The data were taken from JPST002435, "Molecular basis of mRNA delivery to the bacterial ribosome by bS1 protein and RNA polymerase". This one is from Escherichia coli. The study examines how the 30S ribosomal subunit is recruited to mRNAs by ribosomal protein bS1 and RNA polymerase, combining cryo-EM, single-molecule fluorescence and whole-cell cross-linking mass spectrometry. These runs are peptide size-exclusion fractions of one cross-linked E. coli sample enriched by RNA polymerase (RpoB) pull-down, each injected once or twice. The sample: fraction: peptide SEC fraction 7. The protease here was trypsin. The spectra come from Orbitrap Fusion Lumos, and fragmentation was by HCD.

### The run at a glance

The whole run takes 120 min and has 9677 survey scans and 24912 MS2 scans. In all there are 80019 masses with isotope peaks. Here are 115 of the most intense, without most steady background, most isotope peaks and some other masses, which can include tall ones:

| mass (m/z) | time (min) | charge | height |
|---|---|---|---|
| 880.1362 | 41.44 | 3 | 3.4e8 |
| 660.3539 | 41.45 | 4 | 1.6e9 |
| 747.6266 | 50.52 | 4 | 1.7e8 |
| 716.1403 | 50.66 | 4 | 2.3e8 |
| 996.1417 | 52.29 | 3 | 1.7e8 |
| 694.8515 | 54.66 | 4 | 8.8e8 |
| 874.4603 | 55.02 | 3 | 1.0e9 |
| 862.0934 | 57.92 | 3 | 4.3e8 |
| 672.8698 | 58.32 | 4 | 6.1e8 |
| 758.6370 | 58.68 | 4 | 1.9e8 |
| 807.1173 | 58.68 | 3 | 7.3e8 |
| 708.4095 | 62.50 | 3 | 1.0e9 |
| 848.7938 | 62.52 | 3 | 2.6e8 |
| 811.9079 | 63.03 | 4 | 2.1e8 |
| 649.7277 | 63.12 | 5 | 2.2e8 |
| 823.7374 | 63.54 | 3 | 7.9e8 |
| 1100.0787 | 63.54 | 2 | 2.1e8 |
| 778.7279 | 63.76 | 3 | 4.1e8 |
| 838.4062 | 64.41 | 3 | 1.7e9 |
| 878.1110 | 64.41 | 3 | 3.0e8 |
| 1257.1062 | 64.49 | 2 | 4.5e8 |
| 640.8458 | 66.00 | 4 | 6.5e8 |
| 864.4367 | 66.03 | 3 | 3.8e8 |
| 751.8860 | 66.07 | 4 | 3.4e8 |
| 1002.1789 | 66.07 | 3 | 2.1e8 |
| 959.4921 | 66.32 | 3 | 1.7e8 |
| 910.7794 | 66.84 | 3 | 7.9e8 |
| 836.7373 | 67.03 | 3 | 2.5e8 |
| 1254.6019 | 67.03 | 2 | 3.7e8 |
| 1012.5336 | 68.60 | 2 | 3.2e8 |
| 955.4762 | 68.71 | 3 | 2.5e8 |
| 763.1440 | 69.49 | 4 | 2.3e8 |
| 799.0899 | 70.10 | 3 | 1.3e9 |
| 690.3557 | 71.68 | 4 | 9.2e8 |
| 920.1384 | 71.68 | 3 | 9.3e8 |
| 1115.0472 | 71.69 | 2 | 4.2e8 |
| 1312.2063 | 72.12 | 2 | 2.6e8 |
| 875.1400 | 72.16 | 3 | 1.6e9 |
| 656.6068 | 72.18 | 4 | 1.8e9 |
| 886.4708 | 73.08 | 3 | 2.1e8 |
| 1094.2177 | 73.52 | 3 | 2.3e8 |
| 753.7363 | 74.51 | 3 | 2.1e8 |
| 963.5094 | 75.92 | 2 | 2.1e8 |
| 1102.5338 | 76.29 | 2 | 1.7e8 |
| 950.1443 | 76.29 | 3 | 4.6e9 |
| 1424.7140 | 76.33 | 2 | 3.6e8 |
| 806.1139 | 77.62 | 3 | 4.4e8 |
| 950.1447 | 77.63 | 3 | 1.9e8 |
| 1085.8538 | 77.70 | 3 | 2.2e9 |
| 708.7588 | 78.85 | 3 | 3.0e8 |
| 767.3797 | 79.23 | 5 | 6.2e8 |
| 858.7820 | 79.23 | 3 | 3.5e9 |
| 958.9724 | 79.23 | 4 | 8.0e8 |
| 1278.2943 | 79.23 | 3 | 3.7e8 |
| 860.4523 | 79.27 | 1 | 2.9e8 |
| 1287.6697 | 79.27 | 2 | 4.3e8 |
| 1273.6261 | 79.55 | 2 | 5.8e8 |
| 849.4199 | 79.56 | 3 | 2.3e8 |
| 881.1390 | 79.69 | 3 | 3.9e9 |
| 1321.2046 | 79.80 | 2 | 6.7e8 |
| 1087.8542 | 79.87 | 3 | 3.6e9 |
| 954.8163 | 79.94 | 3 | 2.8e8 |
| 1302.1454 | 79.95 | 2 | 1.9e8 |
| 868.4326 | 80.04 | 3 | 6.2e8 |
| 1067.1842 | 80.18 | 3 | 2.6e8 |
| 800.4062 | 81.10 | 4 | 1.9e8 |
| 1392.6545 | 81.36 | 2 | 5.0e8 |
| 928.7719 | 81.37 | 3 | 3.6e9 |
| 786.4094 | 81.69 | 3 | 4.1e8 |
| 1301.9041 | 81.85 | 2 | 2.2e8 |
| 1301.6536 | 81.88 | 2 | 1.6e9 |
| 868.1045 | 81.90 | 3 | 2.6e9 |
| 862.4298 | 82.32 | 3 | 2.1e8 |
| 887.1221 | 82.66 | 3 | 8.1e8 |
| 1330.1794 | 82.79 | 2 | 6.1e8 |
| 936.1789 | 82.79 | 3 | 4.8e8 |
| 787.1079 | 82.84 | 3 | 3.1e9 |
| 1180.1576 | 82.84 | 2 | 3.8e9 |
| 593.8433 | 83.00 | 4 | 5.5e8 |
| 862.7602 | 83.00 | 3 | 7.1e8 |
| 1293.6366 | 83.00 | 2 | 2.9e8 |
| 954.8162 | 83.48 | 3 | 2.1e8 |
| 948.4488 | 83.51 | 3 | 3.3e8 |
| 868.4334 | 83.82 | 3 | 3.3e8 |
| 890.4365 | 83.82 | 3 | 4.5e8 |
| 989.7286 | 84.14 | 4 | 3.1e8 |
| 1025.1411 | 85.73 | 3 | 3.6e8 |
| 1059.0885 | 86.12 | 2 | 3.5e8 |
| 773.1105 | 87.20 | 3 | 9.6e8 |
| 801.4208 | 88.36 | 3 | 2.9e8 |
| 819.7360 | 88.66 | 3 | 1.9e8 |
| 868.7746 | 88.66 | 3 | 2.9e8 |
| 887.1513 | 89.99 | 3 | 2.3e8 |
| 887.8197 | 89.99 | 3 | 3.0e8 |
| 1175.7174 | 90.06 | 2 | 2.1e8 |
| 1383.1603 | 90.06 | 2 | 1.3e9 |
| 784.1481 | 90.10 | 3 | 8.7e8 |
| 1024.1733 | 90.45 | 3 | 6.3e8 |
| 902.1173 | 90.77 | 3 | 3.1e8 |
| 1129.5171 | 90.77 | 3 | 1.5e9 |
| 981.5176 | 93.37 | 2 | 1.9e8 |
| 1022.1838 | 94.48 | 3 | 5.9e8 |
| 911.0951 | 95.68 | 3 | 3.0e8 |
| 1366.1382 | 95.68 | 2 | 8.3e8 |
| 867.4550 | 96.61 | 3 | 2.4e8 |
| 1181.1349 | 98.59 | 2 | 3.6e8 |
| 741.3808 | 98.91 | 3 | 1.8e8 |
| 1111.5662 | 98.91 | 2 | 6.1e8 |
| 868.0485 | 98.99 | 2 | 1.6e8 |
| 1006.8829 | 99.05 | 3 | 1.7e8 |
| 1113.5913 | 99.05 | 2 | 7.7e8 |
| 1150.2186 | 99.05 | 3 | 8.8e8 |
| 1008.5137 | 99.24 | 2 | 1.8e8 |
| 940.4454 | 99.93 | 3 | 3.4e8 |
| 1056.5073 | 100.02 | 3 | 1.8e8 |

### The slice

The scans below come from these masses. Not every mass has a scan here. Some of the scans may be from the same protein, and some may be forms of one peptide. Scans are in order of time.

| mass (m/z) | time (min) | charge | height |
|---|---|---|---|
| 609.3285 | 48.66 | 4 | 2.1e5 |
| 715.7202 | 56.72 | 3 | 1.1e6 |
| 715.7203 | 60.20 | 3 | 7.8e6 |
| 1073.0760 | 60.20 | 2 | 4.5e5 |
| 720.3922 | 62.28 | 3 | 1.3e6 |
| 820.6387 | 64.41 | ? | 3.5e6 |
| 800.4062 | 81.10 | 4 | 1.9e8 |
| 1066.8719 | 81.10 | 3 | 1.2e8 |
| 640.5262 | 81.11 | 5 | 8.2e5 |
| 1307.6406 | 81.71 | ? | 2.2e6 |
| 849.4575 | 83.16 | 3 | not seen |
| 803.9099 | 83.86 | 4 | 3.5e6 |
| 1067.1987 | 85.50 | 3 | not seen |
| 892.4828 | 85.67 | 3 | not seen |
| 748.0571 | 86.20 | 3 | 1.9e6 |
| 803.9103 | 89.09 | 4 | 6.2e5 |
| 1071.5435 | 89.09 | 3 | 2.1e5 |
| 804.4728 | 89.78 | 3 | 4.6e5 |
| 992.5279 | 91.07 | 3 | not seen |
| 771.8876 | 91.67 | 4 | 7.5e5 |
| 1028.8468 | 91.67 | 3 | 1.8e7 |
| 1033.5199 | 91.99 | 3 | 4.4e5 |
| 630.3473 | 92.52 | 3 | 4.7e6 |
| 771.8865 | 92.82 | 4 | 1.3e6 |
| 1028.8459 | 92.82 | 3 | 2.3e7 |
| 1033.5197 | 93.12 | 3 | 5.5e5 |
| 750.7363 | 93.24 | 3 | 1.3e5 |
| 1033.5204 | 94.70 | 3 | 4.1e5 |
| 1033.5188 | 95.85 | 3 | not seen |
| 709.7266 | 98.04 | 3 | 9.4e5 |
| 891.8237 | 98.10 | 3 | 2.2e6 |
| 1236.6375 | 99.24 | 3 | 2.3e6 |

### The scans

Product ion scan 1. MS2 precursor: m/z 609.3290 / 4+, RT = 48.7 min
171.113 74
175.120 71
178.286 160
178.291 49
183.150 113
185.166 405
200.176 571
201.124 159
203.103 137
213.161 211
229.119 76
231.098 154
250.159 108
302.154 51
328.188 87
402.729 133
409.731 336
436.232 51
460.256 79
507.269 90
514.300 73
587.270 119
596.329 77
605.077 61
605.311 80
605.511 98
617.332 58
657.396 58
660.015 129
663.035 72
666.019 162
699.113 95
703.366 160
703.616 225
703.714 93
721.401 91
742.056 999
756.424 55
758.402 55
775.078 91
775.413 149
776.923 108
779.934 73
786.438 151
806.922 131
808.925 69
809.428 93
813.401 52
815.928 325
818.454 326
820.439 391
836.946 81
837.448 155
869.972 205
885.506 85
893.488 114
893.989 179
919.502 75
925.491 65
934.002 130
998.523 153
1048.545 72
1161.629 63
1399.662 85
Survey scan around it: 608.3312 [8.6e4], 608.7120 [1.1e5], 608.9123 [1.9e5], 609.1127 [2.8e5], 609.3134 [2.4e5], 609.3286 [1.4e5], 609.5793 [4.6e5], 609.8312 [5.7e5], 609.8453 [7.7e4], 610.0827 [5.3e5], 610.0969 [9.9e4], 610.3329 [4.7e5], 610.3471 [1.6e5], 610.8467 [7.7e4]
Fragment assignments: y1 175.12, y7^2 409.73, y3 436.23, y8^2 460.26, y4 507.27, y6 721.40, y14-H2O^2 758.40, y15-H2O^2 806.92, y15^2 815.93, y7 818.45, y8 919.50, y9 1048.55, y10 1161.63
Candidate peptides:
1. MRGLM(ox)AKPDGSIIETPITANFR, 50%
2. M(ox)RGLMAKPDGSIIETPITANFR, 40%
Positional isomers that this scan does not fully resolve.
Protein: DNA-directed RNA polymerase subunit beta' (rpoC, P0A8T8)

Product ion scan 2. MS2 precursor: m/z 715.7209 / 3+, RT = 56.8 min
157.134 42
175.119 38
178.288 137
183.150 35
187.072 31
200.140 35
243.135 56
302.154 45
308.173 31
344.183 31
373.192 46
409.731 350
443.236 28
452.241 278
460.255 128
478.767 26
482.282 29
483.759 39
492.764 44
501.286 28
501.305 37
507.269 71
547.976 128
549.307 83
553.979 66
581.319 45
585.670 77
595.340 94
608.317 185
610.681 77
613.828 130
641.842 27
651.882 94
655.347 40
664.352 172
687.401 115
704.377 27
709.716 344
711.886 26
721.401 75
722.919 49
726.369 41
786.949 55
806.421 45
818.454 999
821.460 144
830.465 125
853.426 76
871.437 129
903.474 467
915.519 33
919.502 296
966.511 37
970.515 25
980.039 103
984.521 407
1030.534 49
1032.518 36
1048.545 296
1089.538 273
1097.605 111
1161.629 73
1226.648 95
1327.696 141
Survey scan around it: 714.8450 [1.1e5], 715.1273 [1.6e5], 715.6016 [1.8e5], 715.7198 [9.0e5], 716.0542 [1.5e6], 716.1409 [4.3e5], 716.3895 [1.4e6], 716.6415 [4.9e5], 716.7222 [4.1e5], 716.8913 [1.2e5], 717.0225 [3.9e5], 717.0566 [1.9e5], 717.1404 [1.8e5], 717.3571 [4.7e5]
Fragment assignments: none
Candidate peptides: unidentified

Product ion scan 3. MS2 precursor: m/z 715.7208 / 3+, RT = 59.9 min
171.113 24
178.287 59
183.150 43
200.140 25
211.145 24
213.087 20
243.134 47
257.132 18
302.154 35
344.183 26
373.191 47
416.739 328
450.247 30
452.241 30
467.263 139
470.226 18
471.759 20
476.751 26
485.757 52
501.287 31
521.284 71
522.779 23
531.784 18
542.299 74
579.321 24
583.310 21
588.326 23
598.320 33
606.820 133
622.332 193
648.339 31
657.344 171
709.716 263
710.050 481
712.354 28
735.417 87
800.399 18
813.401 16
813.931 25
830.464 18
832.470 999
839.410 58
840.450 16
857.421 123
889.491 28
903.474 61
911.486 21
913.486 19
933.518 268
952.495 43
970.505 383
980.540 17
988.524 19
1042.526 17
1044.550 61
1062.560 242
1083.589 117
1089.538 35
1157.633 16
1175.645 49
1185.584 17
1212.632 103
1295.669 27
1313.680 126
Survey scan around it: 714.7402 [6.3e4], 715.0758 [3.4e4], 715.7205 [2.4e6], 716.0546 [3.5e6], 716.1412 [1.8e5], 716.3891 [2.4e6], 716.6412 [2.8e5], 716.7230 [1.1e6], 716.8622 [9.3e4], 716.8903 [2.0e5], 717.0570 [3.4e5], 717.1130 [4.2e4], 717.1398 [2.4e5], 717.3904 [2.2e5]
Fragment assignments: b2 171.11, int. PI-CO 183.15, int. AK 200.14, int. PI 211.15, int. PD 213.09, int. IE 243.13, b3 302.15, int. IET 344.18, b4 373.19, y7^2 416.74, y3 450.25, y8^2 467.26, int. PDGSI 470.23, b10-H2O^2 476.75, b10^2 485.76, b5 501.29, y4 521.28, y9-H2O^2 522.78, y9^2 531.78, b11^2 542.30, y10-H2O^2 579.32, int. PDGSII 583.31, y10^2 588.33, b12^2 606.82, y5 622.33, b13-H2O^2 648.34, b13^2 657.34, parent-H2O^3 709.72, parent-NH3^3 710.05, y6 735.42, y15-H2O^2 813.93, y7 832.47, b9-H2O 839.41, b9 857.42, y8 933.52, b10-H2O 952.50, b10 970.51, y9 1062.56, b11 1083.59, y10-H2O 1157.63, y10 1175.65, b12 1212.63, b13-H2O 1295.67, b13 1313.68
Candidate peptides:
1. GLMAKPDGSIIETPITANFR(me), 85%
2. other, 15%
Protein: DNA-directed RNA polymerase subunit beta' (rpoC, P0A8T8)

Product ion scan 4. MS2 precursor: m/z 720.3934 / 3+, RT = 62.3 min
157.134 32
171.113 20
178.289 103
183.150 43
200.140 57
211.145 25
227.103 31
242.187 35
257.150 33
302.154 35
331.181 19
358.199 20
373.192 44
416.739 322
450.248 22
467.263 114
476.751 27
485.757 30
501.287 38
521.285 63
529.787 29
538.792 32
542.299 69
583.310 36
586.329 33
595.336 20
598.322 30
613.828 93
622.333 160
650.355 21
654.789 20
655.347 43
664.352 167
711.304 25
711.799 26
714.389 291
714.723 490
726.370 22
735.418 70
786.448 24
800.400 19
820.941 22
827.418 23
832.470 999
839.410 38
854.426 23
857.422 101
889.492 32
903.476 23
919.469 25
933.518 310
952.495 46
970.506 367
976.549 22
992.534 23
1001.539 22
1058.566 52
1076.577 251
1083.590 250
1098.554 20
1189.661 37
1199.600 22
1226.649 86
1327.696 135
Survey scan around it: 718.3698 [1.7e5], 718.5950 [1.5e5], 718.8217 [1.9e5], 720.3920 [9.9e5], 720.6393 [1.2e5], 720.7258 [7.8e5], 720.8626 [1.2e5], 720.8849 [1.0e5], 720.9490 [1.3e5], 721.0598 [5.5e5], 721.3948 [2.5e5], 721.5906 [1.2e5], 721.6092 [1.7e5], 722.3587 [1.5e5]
Compared with scan 3, the neutral mass is about 14.02 Da heavier. The peaks in common include that scan's y3, y4, y5, y6, y7, y7^2, y8 and y8^2. Shifted by that mass, divided by the ion's charge: that scan's b12 to 1226.65, b12^2 to 613.83, b13 to 1327.70, b13^2 to 664.35, y9 to 1076.58.
Fragment assignments: b2 171.11, int. PI-CO 183.15, int. AK 200.14, int. PI 211.15, int. IE(me) 257.15, b3 302.15, int. MAK 331.18, int. IE(me)T 358.20, b4 373.19, y7^2 416.74, y3 450.25, y8^2 467.26, b10-H2O^2 476.75, b10^2 485.76, b5 501.29, y4 521.29, y9-H2O^2 529.79, y9^2 538.79, b11^2 542.30, int. PDGSII 583.31, y10-H2O^2 586.33, y10^2 595.34, b12^2 613.83, y5 622.33, b13-H2O^2 655.35, b13^2 664.35, parent-H2O^3 714.39, parent-NH3^3 714.72, y6 735.42, y15-H2O^2 820.94, y7 832.47, b9-H2O 839.41, b9 857.42, b18-H2O^2 903.48, y8 933.52, b10-H2O 952.50, b10 970.51, y9-H2O 1058.57, y9 1076.58, b11 1083.59, y10 1189.66, b12 1226.65, b13 1327.70
Candidate peptides:
1. GLMAKPDGSIIE(me)TPITANFR(me), 90%
Protein: DNA-directed RNA polymerase subunit beta' (rpoC, P0A8T8)

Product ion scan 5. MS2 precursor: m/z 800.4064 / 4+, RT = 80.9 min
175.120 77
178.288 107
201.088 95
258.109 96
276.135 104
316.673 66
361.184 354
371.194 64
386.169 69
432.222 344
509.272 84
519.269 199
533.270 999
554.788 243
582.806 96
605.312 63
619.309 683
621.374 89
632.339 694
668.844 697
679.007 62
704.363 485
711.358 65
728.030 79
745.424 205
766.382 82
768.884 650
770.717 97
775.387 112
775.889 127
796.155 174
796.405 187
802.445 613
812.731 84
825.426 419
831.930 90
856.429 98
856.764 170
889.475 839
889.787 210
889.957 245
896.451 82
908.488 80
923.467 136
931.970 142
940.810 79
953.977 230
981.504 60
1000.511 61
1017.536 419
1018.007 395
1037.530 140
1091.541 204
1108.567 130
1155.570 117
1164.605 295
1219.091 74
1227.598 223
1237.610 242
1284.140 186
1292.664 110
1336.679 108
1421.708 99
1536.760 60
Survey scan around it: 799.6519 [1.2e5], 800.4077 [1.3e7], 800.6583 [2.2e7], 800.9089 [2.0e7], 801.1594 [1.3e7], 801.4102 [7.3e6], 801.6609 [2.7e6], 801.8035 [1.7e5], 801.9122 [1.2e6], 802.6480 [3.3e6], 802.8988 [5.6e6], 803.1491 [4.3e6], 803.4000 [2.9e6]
Fragment assignments: y1 175.12, int. EA 201.09, int. QE 258.11, int. QF 276.14, y6^2 316.67, y3 361.18, int. EIQ 371.19, int. QEQ 386.17, y4 432.22, y10^2 509.27, b9^2 519.27, y5 533.27, b10^2 554.79, y11^2 582.81, b11^2 619.31, b5 621.37, y6 632.34, b12^2 668.84, b18^3 679.01, b13^2 704.36, y13^2 711.36, b19^3 728.03, y7 745.42, y14-H2O^2 766.38, b14^2 768.88, b20^3 770.72, y14^2 775.39, y14^2 13C 775.89, parent-NH3^4 796.16, parent-NH3^4 13C 796.41, y8 802.45, b15^2 825.43, y15^2 831.93, b23^3 856.43, b23^3 13C 856.76, y9 889.48, y16^2 896.45, b8 908.49, y17^2 931.97, b17^2 953.98, y18^2 981.50, y10-NH3 1000.51, y10 1017.54, b18^2 1018.01, b9 1037.53, b19^2 1091.54, b10 1108.57, b20^2 1155.57, y11 1164.61, b22-NH3^2 1219.09, b22^2 1227.60, b11 1237.61, b23^2 1284.14, y12 1292.66, b12 1336.68, y13 1421.71, b14 1536.76
Candidate peptides:
1. KHEIISEAEAEVAEIQEQFQSGLVTAGER, 99%
Protein: DNA-directed RNA polymerase subunit beta' (rpoC, P0A8T8)

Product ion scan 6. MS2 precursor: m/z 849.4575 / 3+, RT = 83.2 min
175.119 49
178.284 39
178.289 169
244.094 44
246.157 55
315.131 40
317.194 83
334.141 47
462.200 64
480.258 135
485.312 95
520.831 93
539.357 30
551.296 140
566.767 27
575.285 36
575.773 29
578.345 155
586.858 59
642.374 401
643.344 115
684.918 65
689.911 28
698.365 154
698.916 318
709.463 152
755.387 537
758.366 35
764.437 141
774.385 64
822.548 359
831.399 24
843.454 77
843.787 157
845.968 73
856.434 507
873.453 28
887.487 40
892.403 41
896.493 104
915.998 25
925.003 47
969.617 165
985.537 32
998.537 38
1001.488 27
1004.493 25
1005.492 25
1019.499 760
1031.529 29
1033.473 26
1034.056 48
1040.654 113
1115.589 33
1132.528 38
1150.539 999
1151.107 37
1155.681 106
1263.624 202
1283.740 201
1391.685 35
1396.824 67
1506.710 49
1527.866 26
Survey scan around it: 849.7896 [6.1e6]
Fragment assignments: y1 175.12, int. DQ 244.09, y2 246.16, int. ADQ 315.13, y3 317.19, int. FAD 334.14, int. FADQ 462.20, y4 480.26, b9^2 485.31, b10^2 520.83, y5 551.30, y10-H2O^2 566.77, y10^2 575.77, b11^2 578.35, b12^2 642.37, b13-H2O^2 689.91, y6 698.37, b13^2 698.92, b7 709.46, y7 755.39, b14^2 764.44, b8 822.55, parent-H2O^3 843.45, parent-NH3^3 843.79, b15^2 845.97, y8 856.43, b16-H2O^2 887.49, b16^2 896.49, b17-H2O^2 916.00, b17^2 925.00, b9 969.62, b18^2 998.54, y9-H2O 1001.49, y9 1019.50, b19^2 1034.06, b10 1040.65, b20^2 1115.59, y10-H2O 1132.53, y10 1150.54, b21^2 1151.11, b11 1155.68, y11 1263.62, b12 1283.74, y12 1391.69, b13 1396.82, y13 1506.71, b14 1527.87
Candidate peptides:
1. LGLKPTVIFADQIMYTGFAYAAR, 99%
Protein: DNA-directed RNA polymerase subunit beta' (rpoC, P0A8T8)

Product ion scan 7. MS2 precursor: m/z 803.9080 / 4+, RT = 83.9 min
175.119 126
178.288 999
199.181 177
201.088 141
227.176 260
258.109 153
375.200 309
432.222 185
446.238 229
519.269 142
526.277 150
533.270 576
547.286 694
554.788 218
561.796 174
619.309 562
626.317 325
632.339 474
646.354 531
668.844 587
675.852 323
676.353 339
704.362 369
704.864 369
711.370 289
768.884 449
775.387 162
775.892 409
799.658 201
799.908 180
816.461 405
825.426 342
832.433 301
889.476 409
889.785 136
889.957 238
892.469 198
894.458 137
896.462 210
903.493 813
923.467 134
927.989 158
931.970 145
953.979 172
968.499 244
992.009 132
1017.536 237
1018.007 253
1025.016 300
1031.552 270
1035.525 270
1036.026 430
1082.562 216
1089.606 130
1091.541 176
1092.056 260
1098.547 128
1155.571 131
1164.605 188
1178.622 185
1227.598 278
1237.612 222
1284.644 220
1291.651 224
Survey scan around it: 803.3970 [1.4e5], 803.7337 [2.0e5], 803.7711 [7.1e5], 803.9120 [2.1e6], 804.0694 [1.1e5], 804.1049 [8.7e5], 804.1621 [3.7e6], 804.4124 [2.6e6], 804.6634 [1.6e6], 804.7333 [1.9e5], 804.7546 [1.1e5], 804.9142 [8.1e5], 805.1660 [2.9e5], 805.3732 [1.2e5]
Fragment assignments: none
Candidate peptides: none found

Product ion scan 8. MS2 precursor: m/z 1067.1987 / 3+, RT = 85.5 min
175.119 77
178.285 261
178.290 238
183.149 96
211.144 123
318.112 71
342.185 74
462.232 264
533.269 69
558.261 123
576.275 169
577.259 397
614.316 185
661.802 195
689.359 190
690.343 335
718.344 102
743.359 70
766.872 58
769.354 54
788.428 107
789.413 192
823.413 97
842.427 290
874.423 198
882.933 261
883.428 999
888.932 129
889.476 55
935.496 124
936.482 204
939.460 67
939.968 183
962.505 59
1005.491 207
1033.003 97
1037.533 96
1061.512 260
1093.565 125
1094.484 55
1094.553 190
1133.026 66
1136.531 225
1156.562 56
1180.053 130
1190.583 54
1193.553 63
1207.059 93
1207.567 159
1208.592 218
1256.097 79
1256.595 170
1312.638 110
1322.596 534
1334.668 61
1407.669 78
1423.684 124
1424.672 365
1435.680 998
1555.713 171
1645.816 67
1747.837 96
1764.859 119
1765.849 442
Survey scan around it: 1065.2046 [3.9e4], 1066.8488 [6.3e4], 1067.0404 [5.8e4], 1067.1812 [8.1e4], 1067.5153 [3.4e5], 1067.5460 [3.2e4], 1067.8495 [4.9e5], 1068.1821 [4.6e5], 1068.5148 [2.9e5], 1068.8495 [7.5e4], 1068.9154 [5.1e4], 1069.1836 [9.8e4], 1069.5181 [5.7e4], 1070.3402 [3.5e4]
Fragment assignments: y1 175.12, y5 533.27, y6-H2O 614.32, y14-H2O^2 766.87, y15-H2O^2 823.41, y9 889.48, b9 1037.53, parent-NH3^3 1061.51, b21-H2O^2 1190.58, y15-H2O 1645.82
Candidate peptides:
1. KHEIISEAEAEVAEIQ(deam)EQFQSGLVTAGER, 15%
2. KHEIISEAEAEVAEIQEQFQ(deam)SGLVTAGER, 15%
3. KHEIISEAEAEVAEIQEQ(deam)FQSGLVTAGER, 10%
4. other, 60%
Positional isomers that this scan does not fully resolve.
Protein: DNA-directed RNA polymerase subunit beta' (rpoC, P0A8T8), if the peptide is right

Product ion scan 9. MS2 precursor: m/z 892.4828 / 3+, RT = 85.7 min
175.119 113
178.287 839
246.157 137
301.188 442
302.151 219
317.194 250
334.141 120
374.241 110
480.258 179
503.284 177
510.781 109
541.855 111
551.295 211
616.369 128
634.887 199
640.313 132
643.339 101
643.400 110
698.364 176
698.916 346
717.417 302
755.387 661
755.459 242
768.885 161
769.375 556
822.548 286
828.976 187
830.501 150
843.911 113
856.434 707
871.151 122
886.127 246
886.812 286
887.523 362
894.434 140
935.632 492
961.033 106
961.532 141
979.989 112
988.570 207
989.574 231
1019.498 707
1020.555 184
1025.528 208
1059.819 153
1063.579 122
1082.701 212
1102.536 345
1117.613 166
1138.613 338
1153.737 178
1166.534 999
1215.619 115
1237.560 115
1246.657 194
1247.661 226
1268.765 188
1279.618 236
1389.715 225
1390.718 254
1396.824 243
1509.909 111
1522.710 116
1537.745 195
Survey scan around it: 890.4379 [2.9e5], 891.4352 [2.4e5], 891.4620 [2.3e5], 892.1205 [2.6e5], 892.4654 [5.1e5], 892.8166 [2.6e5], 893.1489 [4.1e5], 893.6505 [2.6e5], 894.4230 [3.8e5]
Against scan 6, the neutral mass is about 129.08 Da heavier. Shared peaks include scan 6's y2, y3, y4, y5, y6, y7, y8 and y9. Shifted by that mass, divided by the ion's charge: that scan's b14^2 to 828.98 (b15^2 here), b16^2 to 961.03 (b17^2 here), y10 to 1279.62 (y11 here), y10^2 to 640.31 (y11^2 here).
Fragment assignments: y1 175.12, y2 246.16, y3 317.19, int. FAD 334.14, y4 480.26, b10^2 541.86, y5 551.30, b12^2 634.89, y11^2 640.31, y6 698.36, b13^2 698.92, y7 755.39, b14^2 755.46, b8 822.55, b15^2 828.98, y8 856.43, parent-CH4SO^3 871.15, parent-NH3^3 886.81, b9 935.63, b17^2 961.03, b17^2 13C 961.53, y9 1019.50, b10 1082.70, y10-CH4SO 1102.54, b11 1153.74, y10 1166.53, y11-CH4SO 1215.62, b12 1268.77, y11 1279.62, b13 1396.82, b14 1509.91, y13 1522.71
Candidate peptides:
1. ILGLKPTVIFADQIM(ox)YTGFAYAAR, 99%
Protein: DNA-directed RNA polymerase subunit beta' (rpoC, P0A8T8)

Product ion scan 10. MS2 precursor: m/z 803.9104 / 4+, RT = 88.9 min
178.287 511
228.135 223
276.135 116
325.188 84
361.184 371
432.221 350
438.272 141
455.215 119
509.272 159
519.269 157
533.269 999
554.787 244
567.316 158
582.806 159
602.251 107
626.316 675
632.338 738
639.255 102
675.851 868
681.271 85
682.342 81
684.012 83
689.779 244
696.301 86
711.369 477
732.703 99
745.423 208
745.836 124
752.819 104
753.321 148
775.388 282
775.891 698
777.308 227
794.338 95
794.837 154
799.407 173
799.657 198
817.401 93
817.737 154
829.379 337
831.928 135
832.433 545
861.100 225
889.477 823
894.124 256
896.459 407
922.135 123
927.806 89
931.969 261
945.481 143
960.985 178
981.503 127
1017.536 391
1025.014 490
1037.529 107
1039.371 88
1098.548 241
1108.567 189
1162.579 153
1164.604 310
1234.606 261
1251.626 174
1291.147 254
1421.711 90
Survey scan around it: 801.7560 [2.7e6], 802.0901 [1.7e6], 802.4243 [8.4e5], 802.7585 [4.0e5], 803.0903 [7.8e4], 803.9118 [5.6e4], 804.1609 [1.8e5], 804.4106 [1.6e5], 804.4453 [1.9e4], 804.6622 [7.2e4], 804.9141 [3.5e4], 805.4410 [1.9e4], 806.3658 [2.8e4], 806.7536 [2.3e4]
Relative to scan 5, the neutral mass is about 14.02 Da heavier. Shared peaks include that scan's y10, y10^2, y11, y11^2, y14^2, y15^2, y17^2 and y18^2. Shifted by that mass, divided by the ion's charge: scan 5's b11 to 1251.63, b11^2 to 626.32, b12^2 to 675.85, b13^2 to 711.37, b14^2 to 775.89.
Fragment assignments: int. QF 276.14, y3 361.18, y4 432.22, y10^2 509.27, b9^2 519.27, y5 533.27, b10^2 554.79, y11^2 582.81, b11^2 626.32, y6 632.34, b12^2 675.85, b13^2 711.37, b19^3 732.70, y7 745.42, y14^2 775.39, b14^2 775.89, parent-H2O^4 799.41, parent-NH3^4 799.66, y15^2 831.93, b15^2 832.43, b23^3 861.10, y9 889.48, b24^3 894.12, b16^2 896.46, b25^3 927.81, y17^2 931.97, b17^2 960.99, y18^2 981.50, y10 1017.54, b18^2 1025.01, b9 1037.53, b19^2 1098.55, b10 1108.57, b20^2 1162.58, y11 1164.60, b22^2 1234.61, b11 1251.63, b23^2 1291.15
Candidate peptides:
1. KHEIISEAEAE(me)VAEIQEQFQSGLVTAGER, 90%
Protein: DNA-directed RNA polymerase subunit beta' (rpoC, P0A8T8)

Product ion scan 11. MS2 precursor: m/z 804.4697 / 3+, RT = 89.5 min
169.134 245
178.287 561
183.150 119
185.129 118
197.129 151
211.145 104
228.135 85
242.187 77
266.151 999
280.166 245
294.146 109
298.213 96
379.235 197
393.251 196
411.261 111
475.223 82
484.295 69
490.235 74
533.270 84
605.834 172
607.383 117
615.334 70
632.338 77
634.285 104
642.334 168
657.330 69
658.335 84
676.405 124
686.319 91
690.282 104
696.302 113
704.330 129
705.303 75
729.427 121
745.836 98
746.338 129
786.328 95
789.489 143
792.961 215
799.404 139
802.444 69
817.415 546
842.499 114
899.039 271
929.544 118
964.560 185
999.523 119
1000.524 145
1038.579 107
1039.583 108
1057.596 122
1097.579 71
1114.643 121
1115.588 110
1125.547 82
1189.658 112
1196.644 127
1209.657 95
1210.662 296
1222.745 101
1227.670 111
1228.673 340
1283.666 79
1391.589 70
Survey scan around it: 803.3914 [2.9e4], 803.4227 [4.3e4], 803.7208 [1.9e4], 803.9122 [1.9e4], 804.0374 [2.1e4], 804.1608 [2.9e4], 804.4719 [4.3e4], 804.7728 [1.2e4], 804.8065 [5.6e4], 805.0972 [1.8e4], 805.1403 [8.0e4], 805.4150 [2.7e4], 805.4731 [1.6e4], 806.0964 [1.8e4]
Fragment assignments: b2 185.13, b3 298.21, b4 484.30, b5 615.33, y7 729.43, y15^2 792.96, y17^2 899.04, y9 929.54, y18^2 964.56, b19-NH3^2 1039.58, y19^2 1057.60, y11 1189.66, b11 1222.75
Candidate peptides:
1. AILWMIVPKGLPYSIVNQALGK, 90%
Protein: DNA-directed RNA polymerase subunit beta' (rpoC, P0A8T8)

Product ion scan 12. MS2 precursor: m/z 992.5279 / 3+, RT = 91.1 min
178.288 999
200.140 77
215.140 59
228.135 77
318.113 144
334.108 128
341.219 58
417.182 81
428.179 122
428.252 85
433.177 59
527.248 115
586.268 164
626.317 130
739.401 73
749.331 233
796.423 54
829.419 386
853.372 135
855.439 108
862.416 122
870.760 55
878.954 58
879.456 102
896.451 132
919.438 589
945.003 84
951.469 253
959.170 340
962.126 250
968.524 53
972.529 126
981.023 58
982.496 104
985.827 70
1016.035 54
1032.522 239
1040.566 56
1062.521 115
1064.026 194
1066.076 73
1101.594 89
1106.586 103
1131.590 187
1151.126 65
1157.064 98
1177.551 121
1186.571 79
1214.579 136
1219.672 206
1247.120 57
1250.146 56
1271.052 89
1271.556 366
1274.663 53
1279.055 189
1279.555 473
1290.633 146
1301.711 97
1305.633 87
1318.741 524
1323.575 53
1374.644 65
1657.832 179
Fragment assignments: a2 200.14, b2 228.14, b3 341.22, int. PSQD 428.18, b4 428.25, int. PSQDV 527.25, y4 586.27, int. PSQDVV 626.32, y5 749.33, y14^2 829.42, y7-CH4SO 855.44, y6 862.42, y15^2 878.95, y15^2 13C 879.46, b9 896.45, y7 919.44, y8-CH4SO 968.52, y8 1032.52, y18^2 1040.57, b11 1106.59, y9 1131.59, b12 1219.67, y23^2 1274.66, b13-NH3 1301.71, b13 1318.74, y14 1657.83
Candidate peptides:
1. NILSPANGEPIIVPSQDVVLGLYYM(ox)TR, 99%
Protein: DNA-directed RNA polymerase subunit beta' (rpoC, P0A8T8)

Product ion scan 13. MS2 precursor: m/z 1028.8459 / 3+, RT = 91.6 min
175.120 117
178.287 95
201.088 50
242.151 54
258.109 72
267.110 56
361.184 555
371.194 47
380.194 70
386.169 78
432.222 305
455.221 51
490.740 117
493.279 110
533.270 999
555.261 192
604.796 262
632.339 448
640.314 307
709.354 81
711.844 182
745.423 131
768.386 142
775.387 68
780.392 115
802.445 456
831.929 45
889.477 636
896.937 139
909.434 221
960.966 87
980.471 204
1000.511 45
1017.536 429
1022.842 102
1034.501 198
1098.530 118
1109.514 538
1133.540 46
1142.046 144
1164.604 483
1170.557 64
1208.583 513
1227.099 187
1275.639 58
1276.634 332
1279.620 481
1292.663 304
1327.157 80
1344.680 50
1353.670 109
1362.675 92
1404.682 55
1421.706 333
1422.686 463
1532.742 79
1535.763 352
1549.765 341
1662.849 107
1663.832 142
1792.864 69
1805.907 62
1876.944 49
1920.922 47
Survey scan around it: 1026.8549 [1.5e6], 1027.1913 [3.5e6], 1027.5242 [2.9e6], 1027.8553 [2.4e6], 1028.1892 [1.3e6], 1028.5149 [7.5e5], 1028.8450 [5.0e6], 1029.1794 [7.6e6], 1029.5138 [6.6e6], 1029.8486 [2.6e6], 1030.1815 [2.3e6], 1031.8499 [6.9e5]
Against scan 10, the neutral mass is about 128.10 Da lighter. Recurring here: that scan's y5, y6, y7, y9, y10, y11, y14^2 and y15^2. Moved by the same mass, divided by the ion's charge: scan 10's b9 to 909.43 (b8 here), b9^2 to 455.22 (b8^2 here), b10 to 980.47 (b9 here), b10^2 to 490.74 (b9^2 here), b14^2 to 711.84 (b13^2 here).
Fragment assignments: y1 175.12, int. EA 201.09, int. IQ 242.15, int. QE 258.11, b2 267.11, y3 361.18, int. IQE 371.19, b3 380.19, int. QEQ 386.17, y4 432.22, b8^2 455.22, b9^2 490.74, b4 493.28, y5 533.27, b10^2 555.26, b11^2 604.80, y6 632.34, b12^2 640.31, b6 709.35, b13^2 711.84, y7 745.42, b14^2 768.39, y14^2 775.39, b7 780.39, y8 802.45, y15^2 831.93, y9 889.48, b16^2 896.94, b8 909.43, b17^2 960.97, b9 980.47, y10-NH3 1000.51, y10 1017.54, parent-H2O^3 1022.84, b18^2 1034.50, b19^2 1098.53, b10 1109.51, b20-NH3^2 1133.54, b20^2 1142.05, y11 1164.60, b21^2 1170.56, b11 1208.58, b22^2 1227.10, y12-NH3 1275.64, b23^2 1276.63, b12 1279.62, y12 1292.66, b24^2 1327.16, b25-H2O^2 1353.67, b25^2 1362.68, y13 1421.71, b13 1422.69, y14-NH3 1532.74, b14 1535.76, y14 1549.77, y15 1662.85, b15 1663.83, b16 1792.86, y16 1805.91, y17 1876.94, b17 1920.92
Candidate peptides:
1. HEIISEAEAEVAE(me)IQEQFQSGLVTAGER, 90%
Protein: DNA-directed RNA polymerase subunit beta' (rpoC, P0A8T8)

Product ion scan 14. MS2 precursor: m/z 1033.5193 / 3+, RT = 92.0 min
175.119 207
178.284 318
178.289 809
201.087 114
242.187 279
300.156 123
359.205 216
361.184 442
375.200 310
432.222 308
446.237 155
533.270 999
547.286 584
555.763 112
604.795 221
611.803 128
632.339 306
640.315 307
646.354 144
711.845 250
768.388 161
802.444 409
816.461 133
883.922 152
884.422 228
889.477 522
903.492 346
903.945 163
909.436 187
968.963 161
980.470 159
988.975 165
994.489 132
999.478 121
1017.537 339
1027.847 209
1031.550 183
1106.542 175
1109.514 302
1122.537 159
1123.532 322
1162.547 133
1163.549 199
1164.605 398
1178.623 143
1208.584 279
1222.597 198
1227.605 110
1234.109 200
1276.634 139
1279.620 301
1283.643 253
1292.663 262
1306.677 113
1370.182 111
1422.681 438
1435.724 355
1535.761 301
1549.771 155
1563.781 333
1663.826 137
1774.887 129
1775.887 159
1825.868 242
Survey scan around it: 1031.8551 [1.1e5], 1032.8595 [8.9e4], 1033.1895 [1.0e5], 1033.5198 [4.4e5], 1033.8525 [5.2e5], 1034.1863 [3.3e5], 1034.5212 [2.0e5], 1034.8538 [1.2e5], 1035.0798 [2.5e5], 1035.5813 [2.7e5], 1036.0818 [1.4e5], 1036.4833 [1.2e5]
Relative to scan 13, this peptide measures about 14.02 Da heavier. Recurring here: scan 13's y4, y5, y6, y8, y9, y10, y11 and y12. Shifted by that mass, divided by the ion's charge: that scan's b16^2 to 903.95, b22^2 to 1234.11, b23^2 to 1283.64, y13 to 1435.72, y14 to 1563.78.
Fragment assignments: y1 175.12, int. EA 201.09, int. AEV 300.16, y3 361.18, y4 432.22, y5 533.27, b11^2 604.80, y6 632.34, b12^2 640.32, b13^2 711.85, b14^2 768.39, y8 802.44, y9 889.48, b16^2 903.95, b8 909.44, b9 980.47, y10 1017.54, parent-NH3^3 1027.85, b10 1109.51, y11 1164.61, b11 1208.58, b22^2 1234.11, b12 1279.62, b23^2 1283.64, y12 1292.66, b13 1422.68, y13 1435.72, b14 1535.76, parent^2 1549.77, y14 1563.78, b15 1663.83
Candidate peptides:
1. HEIISEAEAEVAE(me)IQE(me)QFQSGLVTAGER, 90%
Protein: DNA-directed RNA polymerase subunit beta' (rpoC, P0A8T8)

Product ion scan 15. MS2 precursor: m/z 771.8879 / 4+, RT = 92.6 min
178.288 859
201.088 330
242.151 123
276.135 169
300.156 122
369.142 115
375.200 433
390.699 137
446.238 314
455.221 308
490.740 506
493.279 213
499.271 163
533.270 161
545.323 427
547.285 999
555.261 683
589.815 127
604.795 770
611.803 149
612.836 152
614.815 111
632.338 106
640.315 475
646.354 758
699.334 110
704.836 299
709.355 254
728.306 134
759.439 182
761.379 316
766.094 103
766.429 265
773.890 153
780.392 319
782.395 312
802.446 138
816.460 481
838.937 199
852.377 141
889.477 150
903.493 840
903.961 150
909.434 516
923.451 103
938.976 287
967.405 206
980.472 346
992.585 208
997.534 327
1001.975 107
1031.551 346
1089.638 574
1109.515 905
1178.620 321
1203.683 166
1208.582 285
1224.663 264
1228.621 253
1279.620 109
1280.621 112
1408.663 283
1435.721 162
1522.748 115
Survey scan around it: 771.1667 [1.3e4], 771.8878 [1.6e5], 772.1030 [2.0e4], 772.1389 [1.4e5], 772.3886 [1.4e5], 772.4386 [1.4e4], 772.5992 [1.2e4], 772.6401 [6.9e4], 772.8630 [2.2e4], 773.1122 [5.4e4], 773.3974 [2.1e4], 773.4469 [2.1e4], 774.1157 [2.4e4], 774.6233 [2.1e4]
Same neutral mass as scan 13, at another charge. A modification may sit on another residue here, which would move the fragments between the two sites. Shared peaks include scan 13's b9, b9^2, b10, b10^2, b11, b11^2, b12 and b12^2.
Fragment assignments: int. EA 201.09, int. IQ 242.15, int. QF 276.14, int. AEV 300.16, y3 375.20, b7^2 390.70, y4 446.24, b8^2 455.22, b9^2 490.74, b4 493.28, y5 547.29, b10^2 555.26, y11^2 589.82, b11^2 604.80, b12^2 640.32, y6 646.35, b13^2 704.84, b6 709.36, y7 759.44, b14^2 761.38, b7 780.39, y14^2 782.40, y8 816.46, y15^2 838.94, y9 903.49, b8 909.43, y17^2 938.98, b9 980.47, y10 1031.55, b10 1109.52, y11 1178.62, b11 1208.58, b12 1279.62, b12 13C 1280.62, b13 1408.66, y13 1435.72
Candidate peptides:
1. HEIISEAEAEVAEIQEQFQSGLVTAGE(me)R, 85%
2. other, 15%
Protein: DNA-directed RNA polymerase subunit beta' (rpoC, P0A8T8)

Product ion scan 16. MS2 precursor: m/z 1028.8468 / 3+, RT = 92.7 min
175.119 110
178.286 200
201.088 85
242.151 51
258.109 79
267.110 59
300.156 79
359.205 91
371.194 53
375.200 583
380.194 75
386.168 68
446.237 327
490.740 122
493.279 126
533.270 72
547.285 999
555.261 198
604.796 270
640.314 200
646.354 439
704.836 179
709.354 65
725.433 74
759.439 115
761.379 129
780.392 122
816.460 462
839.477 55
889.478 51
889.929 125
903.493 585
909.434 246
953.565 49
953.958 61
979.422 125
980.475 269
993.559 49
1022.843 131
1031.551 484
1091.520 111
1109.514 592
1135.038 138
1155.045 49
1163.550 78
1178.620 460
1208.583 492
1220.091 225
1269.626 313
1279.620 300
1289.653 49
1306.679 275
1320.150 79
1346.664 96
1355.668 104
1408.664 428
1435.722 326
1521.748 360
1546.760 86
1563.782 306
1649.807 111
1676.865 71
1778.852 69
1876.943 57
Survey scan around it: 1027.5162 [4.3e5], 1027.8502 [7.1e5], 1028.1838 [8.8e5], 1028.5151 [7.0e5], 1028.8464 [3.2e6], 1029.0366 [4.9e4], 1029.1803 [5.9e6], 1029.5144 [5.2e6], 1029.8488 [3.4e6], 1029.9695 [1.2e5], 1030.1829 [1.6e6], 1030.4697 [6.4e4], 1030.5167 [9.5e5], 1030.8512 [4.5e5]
The same precursor as scan 13. A modification may sit on another residue here, which would move the fragments between the two sites. The peaks in common include scan 13's b10, b10^2, b11, b11^2, b12, b12^2, y1 and y17.
Fragment assignments: y1 175.12, int. EA 201.09, int. IQ 242.15, int. QE 258.11, b2 267.11, int. AEV 300.16, int. EIQ 371.19, y3 375.20, b3 380.19, int. QEQ 386.17, y4 446.24, b9^2 490.74, b4 493.28, y5 547.29, b10^2 555.26, b11^2 604.80, b12^2 640.31, y6 646.35, b13^2 704.84, b6 709.35, y7 759.44, b14^2 761.38, b7 780.39, y8 816.46, b16^2 889.93, y9 903.49, b8 909.43, b17^2 953.96, b9 980.48, parent-H2O^3 1022.84, y10 1031.55, b19^2 1091.52, b10 1109.51, b20^2 1135.04, b21-NH3^2 1155.05, b21^2 1163.55, y11 1178.62, b11 1208.58, b22^2 1220.09, b23^2 1269.63, b12 1279.62, y12-NH3 1289.65, y12 1306.68, b24^2 1320.15, b25-H2O^2 1346.66, b25^2 1355.67, b13 1408.66, y13 1435.72, b14 1521.75, y14-NH3 1546.76, y14 1563.78, b15 1649.81, y15 1676.87, b16 1778.85, y17 1876.94
Candidate peptides:
1. HEIISEAEAEVAEIQEQFQSGLVTAGE(me)R, 85%
2. other, 15%
Protein: DNA-directed RNA polymerase subunit beta' (rpoC, P0A8T8)

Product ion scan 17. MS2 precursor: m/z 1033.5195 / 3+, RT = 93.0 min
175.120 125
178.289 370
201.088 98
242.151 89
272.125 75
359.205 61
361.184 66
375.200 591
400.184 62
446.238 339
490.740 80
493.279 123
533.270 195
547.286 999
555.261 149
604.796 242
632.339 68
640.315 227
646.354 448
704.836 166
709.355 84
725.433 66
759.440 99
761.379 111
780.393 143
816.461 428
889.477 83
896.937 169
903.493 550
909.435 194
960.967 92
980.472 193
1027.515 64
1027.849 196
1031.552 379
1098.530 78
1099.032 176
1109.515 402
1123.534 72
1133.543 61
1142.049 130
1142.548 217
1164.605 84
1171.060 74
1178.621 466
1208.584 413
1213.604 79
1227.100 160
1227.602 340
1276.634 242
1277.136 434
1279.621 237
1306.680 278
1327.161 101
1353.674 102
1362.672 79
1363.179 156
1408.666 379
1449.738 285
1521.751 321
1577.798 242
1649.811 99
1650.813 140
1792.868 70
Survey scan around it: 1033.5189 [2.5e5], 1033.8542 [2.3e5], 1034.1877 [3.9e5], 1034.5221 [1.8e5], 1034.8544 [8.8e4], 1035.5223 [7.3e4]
Same precursor as scan 14. A modification may sit on another residue here, which would move the fragments between the two sites. Shared peaks include scan 14's b8, b9, b10, b11, b11^2, b12, b12^2 and y1.
Fragment assignments: y1 175.12, int. EA 201.09, int. IQ 242.15, int. QE(me) 272.13, y3 375.20, int. QE(me)Q 400.18, y4 446.24, b9^2 490.74, b4 493.28, y5 547.29, b10^2 555.26, b11^2 604.80, b12^2 640.32, y6 646.35, b13^2 704.84, b6 709.36, y7 759.44, b14^2 761.38, b7 780.39, y8 816.46, b16^2 896.94, y9 903.49, b8 909.44, b17^2 960.97, b9 980.47, parent-H2O^3 1027.52, parent-NH3^3 1027.85, y10 1031.55, b19^2 1098.53, b19^2 13C 1099.03, b10 1109.52, b20-NH3^2 1133.54, b20^2 1142.05, b20^2 13C 1142.55, y11 1178.62, b11 1208.58, b22^2 1227.10, b22^2 13C 1227.60, b23^2 1276.63, b23^2 13C 1277.14, b12 1279.62, y12 1306.68, b24^2 1327.16, b25-H2O^2 1353.67, b25^2 1362.67, b25^2 13C 1363.18, b13 1408.67, y13 1449.74, b14 1521.75, y14 1577.80, b15 1649.81, b15 13C 1650.81, b16 1792.87
Candidate peptides:
1. HEIISEAEAEVAEIQE(me)QFQSGLVTAGE(me)R, 90%
Protein: DNA-directed RNA polymerase subunit beta' (rpoC, P0A8T8)

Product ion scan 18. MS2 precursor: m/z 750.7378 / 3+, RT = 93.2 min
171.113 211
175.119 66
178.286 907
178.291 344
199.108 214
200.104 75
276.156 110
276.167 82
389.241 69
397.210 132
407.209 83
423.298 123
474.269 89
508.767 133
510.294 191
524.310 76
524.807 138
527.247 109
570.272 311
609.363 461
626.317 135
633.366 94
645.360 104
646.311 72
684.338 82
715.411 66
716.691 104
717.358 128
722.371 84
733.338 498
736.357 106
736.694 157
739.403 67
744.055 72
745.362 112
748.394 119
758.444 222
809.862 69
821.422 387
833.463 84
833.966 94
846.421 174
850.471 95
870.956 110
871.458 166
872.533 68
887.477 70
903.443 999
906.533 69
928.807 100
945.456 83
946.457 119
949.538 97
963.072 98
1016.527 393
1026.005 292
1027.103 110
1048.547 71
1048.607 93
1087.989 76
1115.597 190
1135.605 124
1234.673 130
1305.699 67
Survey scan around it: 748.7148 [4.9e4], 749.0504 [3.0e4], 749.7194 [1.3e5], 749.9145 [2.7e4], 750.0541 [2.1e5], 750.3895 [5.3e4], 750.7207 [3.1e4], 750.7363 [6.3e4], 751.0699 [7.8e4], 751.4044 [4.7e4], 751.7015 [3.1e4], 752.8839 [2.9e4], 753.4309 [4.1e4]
Fragment assignments: int. LG 171.11, y1 175.12, y2 276.17, b4 397.21, y3 407.21, int. PIIV 423.30, y8^2 508.77, b5 510.29, int. PSQDV 527.25, y4 570.27, b6 609.36, int. PSQDVV 626.32, y5 733.34, y14^2 821.42, y6 846.42, y15^2 870.96, y15^2 13C 871.46, y7 903.44, y8 1016.53, y9 1115.60, b11 1135.61, b12 1234.67
Candidate peptides:
1. GEPIIVPSQDVVLGLYYMTR, 99%
Protein: DNA-directed RNA polymerase subunit beta' (rpoC, P0A8T8)

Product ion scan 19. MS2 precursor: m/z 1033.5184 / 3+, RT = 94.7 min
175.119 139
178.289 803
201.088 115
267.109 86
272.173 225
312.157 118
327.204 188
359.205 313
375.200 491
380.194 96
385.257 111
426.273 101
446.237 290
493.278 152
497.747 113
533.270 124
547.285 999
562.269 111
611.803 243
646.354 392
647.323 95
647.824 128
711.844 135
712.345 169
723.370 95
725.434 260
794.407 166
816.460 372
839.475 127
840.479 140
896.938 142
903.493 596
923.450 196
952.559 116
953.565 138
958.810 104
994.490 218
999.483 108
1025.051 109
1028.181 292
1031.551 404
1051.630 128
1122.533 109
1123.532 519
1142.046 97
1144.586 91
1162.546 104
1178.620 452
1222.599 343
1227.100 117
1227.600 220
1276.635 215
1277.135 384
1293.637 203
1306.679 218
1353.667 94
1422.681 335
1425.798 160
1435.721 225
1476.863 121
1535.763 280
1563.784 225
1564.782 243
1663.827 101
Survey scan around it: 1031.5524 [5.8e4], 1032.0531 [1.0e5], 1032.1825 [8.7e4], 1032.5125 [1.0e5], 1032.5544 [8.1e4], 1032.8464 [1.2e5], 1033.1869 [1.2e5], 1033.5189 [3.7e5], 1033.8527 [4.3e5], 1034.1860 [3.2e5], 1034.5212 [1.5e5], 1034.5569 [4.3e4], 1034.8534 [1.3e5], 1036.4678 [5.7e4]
Same precursor as scan 14, but 3 min later. A modification may sit on another residue here, which would move the fragments between the two sites. Recurring here: scan 14's b13, b13^2, b14, b15, y1, y13 and y14.
Fragment assignments: y1 175.12, int. AE 201.09, b2 267.11, y3 375.20, b3 380.19, y4 446.24, b4 493.28, b9^2 497.75, y5 547.29, b10^2 562.27, b11^2 611.80, y6 646.35, b12^2 647.32, b12^2 13C 647.82, b13^2 711.84, b13^2 13C 712.35, b6 723.37, b7 794.41, y8 816.46, b16^2 896.94, y9 903.49, b8 923.45, b9 994.49, y10 1031.55, b10 1123.53, b20^2 1142.05, y11 1178.62, b11 1222.60, b22^2 1227.10, b22^2 13C 1227.60, b23^2 1276.64, b23^2 13C 1277.14, b12 1293.64, y12 1306.68, b25-H2O^2 1353.67, b13 1422.68, y13 1435.72, b14 1535.76, y14 1563.78, y14 13C 1564.78, b15 1663.83
Candidate peptides:
1. HEIISE(me)AEAEVAEIQEQFQSGLVTAGE(me)R, 85%
2. other, 15%
Protein: DNA-directed RNA polymerase subunit beta' (rpoC, P0A8T8)

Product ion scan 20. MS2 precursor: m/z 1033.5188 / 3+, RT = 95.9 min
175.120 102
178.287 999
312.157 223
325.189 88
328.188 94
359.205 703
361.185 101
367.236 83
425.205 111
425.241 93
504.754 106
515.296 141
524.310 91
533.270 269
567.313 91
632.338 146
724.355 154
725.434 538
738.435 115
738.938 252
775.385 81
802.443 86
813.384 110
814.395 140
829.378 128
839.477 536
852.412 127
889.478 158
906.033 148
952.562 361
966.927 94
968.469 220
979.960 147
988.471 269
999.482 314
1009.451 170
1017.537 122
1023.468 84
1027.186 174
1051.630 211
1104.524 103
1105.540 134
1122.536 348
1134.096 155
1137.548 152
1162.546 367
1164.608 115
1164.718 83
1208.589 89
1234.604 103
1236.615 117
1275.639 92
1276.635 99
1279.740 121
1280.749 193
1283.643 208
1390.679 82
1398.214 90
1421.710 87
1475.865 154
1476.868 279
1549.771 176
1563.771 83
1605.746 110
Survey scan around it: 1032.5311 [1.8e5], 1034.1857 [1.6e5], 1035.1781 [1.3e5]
Fragment assignments: y1 175.12, y3 361.19, b9^2 504.75, y5 533.27, y6 632.34, y8 802.44, y9 889.48, y10 1017.54, b19^2 1105.54, b10 1137.55, y11 1164.61, b11 1236.62, y12-NH3 1275.64, y12-NH3 13C 1276.64, b23^2 1283.64, y13 1421.71, b14 1549.77
Candidate peptides:
1. HE(me)IISE(me)AEAEVAEIQEQFQSGLVTAGER, 25%
2. HE(me)IISEAE(me)AEVAEIQEQFQSGLVTAGER, 25%
3. HEIISE(me)AE(me)AEVAEIQEQFQSGLVTAGER, 25%
4. other, 25%
Positional isomers that this scan does not fully resolve.
Protein: DNA-directed RNA polymerase subunit beta' (rpoC, P0A8T8), if the peptide is right

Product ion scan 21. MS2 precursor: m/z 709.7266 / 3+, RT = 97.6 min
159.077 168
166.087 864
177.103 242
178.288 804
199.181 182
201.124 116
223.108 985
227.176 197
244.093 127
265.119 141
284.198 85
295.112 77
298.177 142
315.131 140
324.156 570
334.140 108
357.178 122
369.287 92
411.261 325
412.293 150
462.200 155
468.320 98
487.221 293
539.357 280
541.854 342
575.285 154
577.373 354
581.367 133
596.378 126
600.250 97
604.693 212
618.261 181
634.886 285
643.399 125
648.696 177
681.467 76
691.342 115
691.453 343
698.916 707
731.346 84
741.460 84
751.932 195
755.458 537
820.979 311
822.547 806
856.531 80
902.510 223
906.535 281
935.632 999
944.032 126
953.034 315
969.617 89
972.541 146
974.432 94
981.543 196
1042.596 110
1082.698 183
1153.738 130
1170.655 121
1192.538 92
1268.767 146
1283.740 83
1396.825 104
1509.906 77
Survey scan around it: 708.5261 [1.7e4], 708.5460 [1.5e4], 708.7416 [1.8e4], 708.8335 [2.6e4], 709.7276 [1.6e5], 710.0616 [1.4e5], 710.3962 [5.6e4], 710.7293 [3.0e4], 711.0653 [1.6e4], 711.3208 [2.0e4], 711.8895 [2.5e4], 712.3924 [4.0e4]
Relative to scan 9, this peptide measures about 548.27 Da lighter. Shared peaks include that scan's b10^2, b11, b12, b12^2, b13, b13^2, b14 and b14^2. Moved by the same mass: that scan's y10 to 618.26 (y5 here), y11 to 731.35 (y6 here), y13 to 974.43 (y8 here).
Fragment assignments: int. TG 159.08, y1 166.09, a2 199.18, int. TV 201.12, y2 223.11, b2 227.18, int. DQ 244.09, int. YT 265.12, b3 284.20, int. MY 295.11, int. PTV 298.18, int. ADQ 315.13, y3 324.16, int. FAD 334.14, int. DQI 357.18, int. PTVI 411.26, int. LGLK 412.29, int. FADQ 462.20, b9^2 468.32, y4 487.22, b10^2 541.85, b11^2 577.37, y5-H2O 600.25, y5 618.26, b12^2 634.89, b13^2 698.92, y6 731.35, b14^2 755.46, b15^2 820.98, b8 822.55, b16^2 902.51, b9 935.63, b17-H2O^2 944.03, b17^2 953.03, b18-H2O^2 972.54, y8 974.43, b18^2 981.54, b10 1082.70, b11 1153.74, y10 1192.54, b12 1268.77, b13 1396.83, b14 1509.91
Candidate peptides:
1. ILGLKPTVIFADQIMYTGF, 99%
Protein: DNA-directed RNA polymerase subunit beta' (rpoC, P0A8T8)

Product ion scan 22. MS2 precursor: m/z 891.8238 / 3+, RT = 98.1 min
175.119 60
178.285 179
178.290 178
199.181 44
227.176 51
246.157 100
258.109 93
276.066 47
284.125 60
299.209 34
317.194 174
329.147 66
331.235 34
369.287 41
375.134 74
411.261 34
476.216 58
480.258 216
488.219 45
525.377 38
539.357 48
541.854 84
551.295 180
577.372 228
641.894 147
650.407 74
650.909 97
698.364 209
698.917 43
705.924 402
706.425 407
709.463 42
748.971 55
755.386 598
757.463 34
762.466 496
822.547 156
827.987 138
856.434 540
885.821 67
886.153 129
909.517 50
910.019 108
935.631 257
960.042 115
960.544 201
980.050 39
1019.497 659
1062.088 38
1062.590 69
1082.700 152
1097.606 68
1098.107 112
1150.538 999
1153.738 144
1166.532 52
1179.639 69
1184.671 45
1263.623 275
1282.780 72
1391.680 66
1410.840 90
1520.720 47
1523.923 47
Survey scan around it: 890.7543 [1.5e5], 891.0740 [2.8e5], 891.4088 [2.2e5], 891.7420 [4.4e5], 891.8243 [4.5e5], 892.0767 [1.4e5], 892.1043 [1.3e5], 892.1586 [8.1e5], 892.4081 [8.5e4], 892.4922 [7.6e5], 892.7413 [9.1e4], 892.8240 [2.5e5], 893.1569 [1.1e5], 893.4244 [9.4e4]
Fragment assignments: none
Candidate peptides: none found

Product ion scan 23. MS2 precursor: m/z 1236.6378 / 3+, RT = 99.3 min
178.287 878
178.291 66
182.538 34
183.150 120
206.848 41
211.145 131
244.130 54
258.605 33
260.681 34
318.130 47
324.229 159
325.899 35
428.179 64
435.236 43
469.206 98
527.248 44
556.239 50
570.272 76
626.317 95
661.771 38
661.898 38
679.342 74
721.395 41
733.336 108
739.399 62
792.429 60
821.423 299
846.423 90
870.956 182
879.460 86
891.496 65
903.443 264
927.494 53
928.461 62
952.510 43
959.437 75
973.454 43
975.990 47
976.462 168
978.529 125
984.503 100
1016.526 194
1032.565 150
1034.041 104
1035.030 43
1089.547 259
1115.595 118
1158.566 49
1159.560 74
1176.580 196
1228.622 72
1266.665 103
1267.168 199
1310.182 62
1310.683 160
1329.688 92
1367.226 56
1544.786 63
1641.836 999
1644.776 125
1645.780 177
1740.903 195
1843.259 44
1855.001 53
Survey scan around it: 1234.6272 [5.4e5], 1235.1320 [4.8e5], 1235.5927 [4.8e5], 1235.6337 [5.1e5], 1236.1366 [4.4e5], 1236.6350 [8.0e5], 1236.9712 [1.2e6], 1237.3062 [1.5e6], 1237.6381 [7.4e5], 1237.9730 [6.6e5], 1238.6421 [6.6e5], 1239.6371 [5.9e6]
Relative to scan 18, the neutral mass is about 1457.70 Da heavier. Shared peaks include that scan's y4, y5, y6, y7, y8, y9, y14^2 and y15^2.
Fragment assignments: int. PI-CO 183.15, int. PI 211.15, int. PII 324.23, int. PSQD 428.18, int. PANGE 469.21, int. PSQDV 527.25, y4 570.27, int. PSQDVV 626.32, y5 733.34, y14^2 821.42, y6 846.42, y15^2 870.96, y7 903.44, y16^2 927.49, b9-NH3 959.44, b9 976.46, y8 1016.53, y18^2 1032.57, b10 1089.55, y9 1115.60, b11-H2O 1158.57, b11-NH3 1159.56, b11 1176.58, y23^2 1266.67, y23^2 13C 1267.17, y24^2 1310.18, y24^2 13C 1310.68, y11 1329.69, y13 1544.79, y14 1641.84, b16 1644.78, b16 13C 1645.78, y15 1740.90
Candidate peptides:
1. ALMMSTNNILSPANGEPIIVPSQDVVLGLYYMTR, 90%
Protein: DNA-directed RNA polymerase subunit beta' (rpoC, P0A8T8)

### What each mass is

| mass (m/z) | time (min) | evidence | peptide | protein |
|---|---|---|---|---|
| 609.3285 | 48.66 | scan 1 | MRGLM(ox)AKPDGSIIETPITANFR (site uncertain) | rpoC |
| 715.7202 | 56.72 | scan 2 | no label | - |
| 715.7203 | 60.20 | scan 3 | GLMAKPDGSIIETPITANFR(me) | rpoC |
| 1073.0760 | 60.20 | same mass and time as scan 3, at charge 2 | GLMAKPDGSIIETPITANFR(me) | rpoC |
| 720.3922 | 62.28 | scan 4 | GLMAKPDGSIIE(me)TPITANFR(me) | rpoC |
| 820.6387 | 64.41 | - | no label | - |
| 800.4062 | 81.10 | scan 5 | KHEIISEAEAEVAEIQEQFQSGLVTAGER | rpoC |
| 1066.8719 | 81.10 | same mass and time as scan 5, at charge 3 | KHEIISEAEAEVAEIQEQFQSGLVTAGER | rpoC |
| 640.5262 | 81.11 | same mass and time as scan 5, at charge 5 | KHEIISEAEAEVAEIQEQFQSGLVTAGER | rpoC |
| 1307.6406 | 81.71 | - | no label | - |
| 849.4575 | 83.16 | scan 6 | LGLKPTVIFADQIMYTGFAYAAR | rpoC |
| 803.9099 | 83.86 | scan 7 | no label | - |
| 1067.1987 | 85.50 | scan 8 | KHEIISEAEAEVAEIQ(deam)EQFQSGLVTAGER (only a guess) | rpoC, if the peptide is right |
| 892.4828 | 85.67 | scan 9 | ILGLKPTVIFADQIM(ox)YTGFAYAAR | rpoC |
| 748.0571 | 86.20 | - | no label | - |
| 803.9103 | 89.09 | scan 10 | KHEIISEAEAE(me)VAEIQEQFQSGLVTAGER | rpoC |
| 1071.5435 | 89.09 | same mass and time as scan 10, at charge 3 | KHEIISEAEAE(me)VAEIQEQFQSGLVTAGER | rpoC |
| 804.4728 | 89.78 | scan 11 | AILWMIVPKGLPYSIVNQALGK | rpoC |
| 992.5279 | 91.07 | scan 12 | NILSPANGEPIIVPSQDVVLGLYYM(ox)TR | rpoC |
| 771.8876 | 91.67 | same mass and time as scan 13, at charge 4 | HEIISEAEAEVAE(me)IQEQFQSGLVTAGER | rpoC |
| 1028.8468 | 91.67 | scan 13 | HEIISEAEAEVAE(me)IQEQFQSGLVTAGER | rpoC |
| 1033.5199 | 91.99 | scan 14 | HEIISEAEAEVAE(me)IQE(me)QFQSGLVTAGER | rpoC |
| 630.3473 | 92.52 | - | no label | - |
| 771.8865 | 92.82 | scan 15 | HEIISEAEAEVAEIQEQFQSGLVTAGE(me)R | rpoC |
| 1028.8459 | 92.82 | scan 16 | HEIISEAEAEVAEIQEQFQSGLVTAGE(me)R | rpoC |
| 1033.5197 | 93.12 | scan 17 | HEIISEAEAEVAEIQE(me)QFQSGLVTAGE(me)R | rpoC |
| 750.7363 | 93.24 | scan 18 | GEPIIVPSQDVVLGLYYMTR | rpoC |
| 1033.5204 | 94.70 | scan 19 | HEIISE(me)AEAEVAEIQEQFQSGLVTAGE(me)R | rpoC |
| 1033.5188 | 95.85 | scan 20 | HE(me)IISE(me)AEAEVAEIQEQFQSGLVTAGER (only a guess) | rpoC, if the peptide is right |
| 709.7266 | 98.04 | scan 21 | ILGLKPTVIFADQIMYTGF | rpoC |
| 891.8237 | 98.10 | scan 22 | no label | - |
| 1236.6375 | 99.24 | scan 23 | ALMMSTNNILSPANGEPIIVPSQDVVLGLYYMTR | rpoC |

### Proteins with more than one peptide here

- Scans 1, 3, 4, 5, 6, 9, 10, 11, 12, 13, 14, 15, 16, 17, 18, 19, 21 and 23: 11 peptides of DNA-directed RNA polymerase subunit beta' (rpoC, P0A8T8). These scans cover residues 482-515, 577-598, 611-634, 650-678 and 743-764 of its 1407 residues. Scans 8 and 20 may belong here too.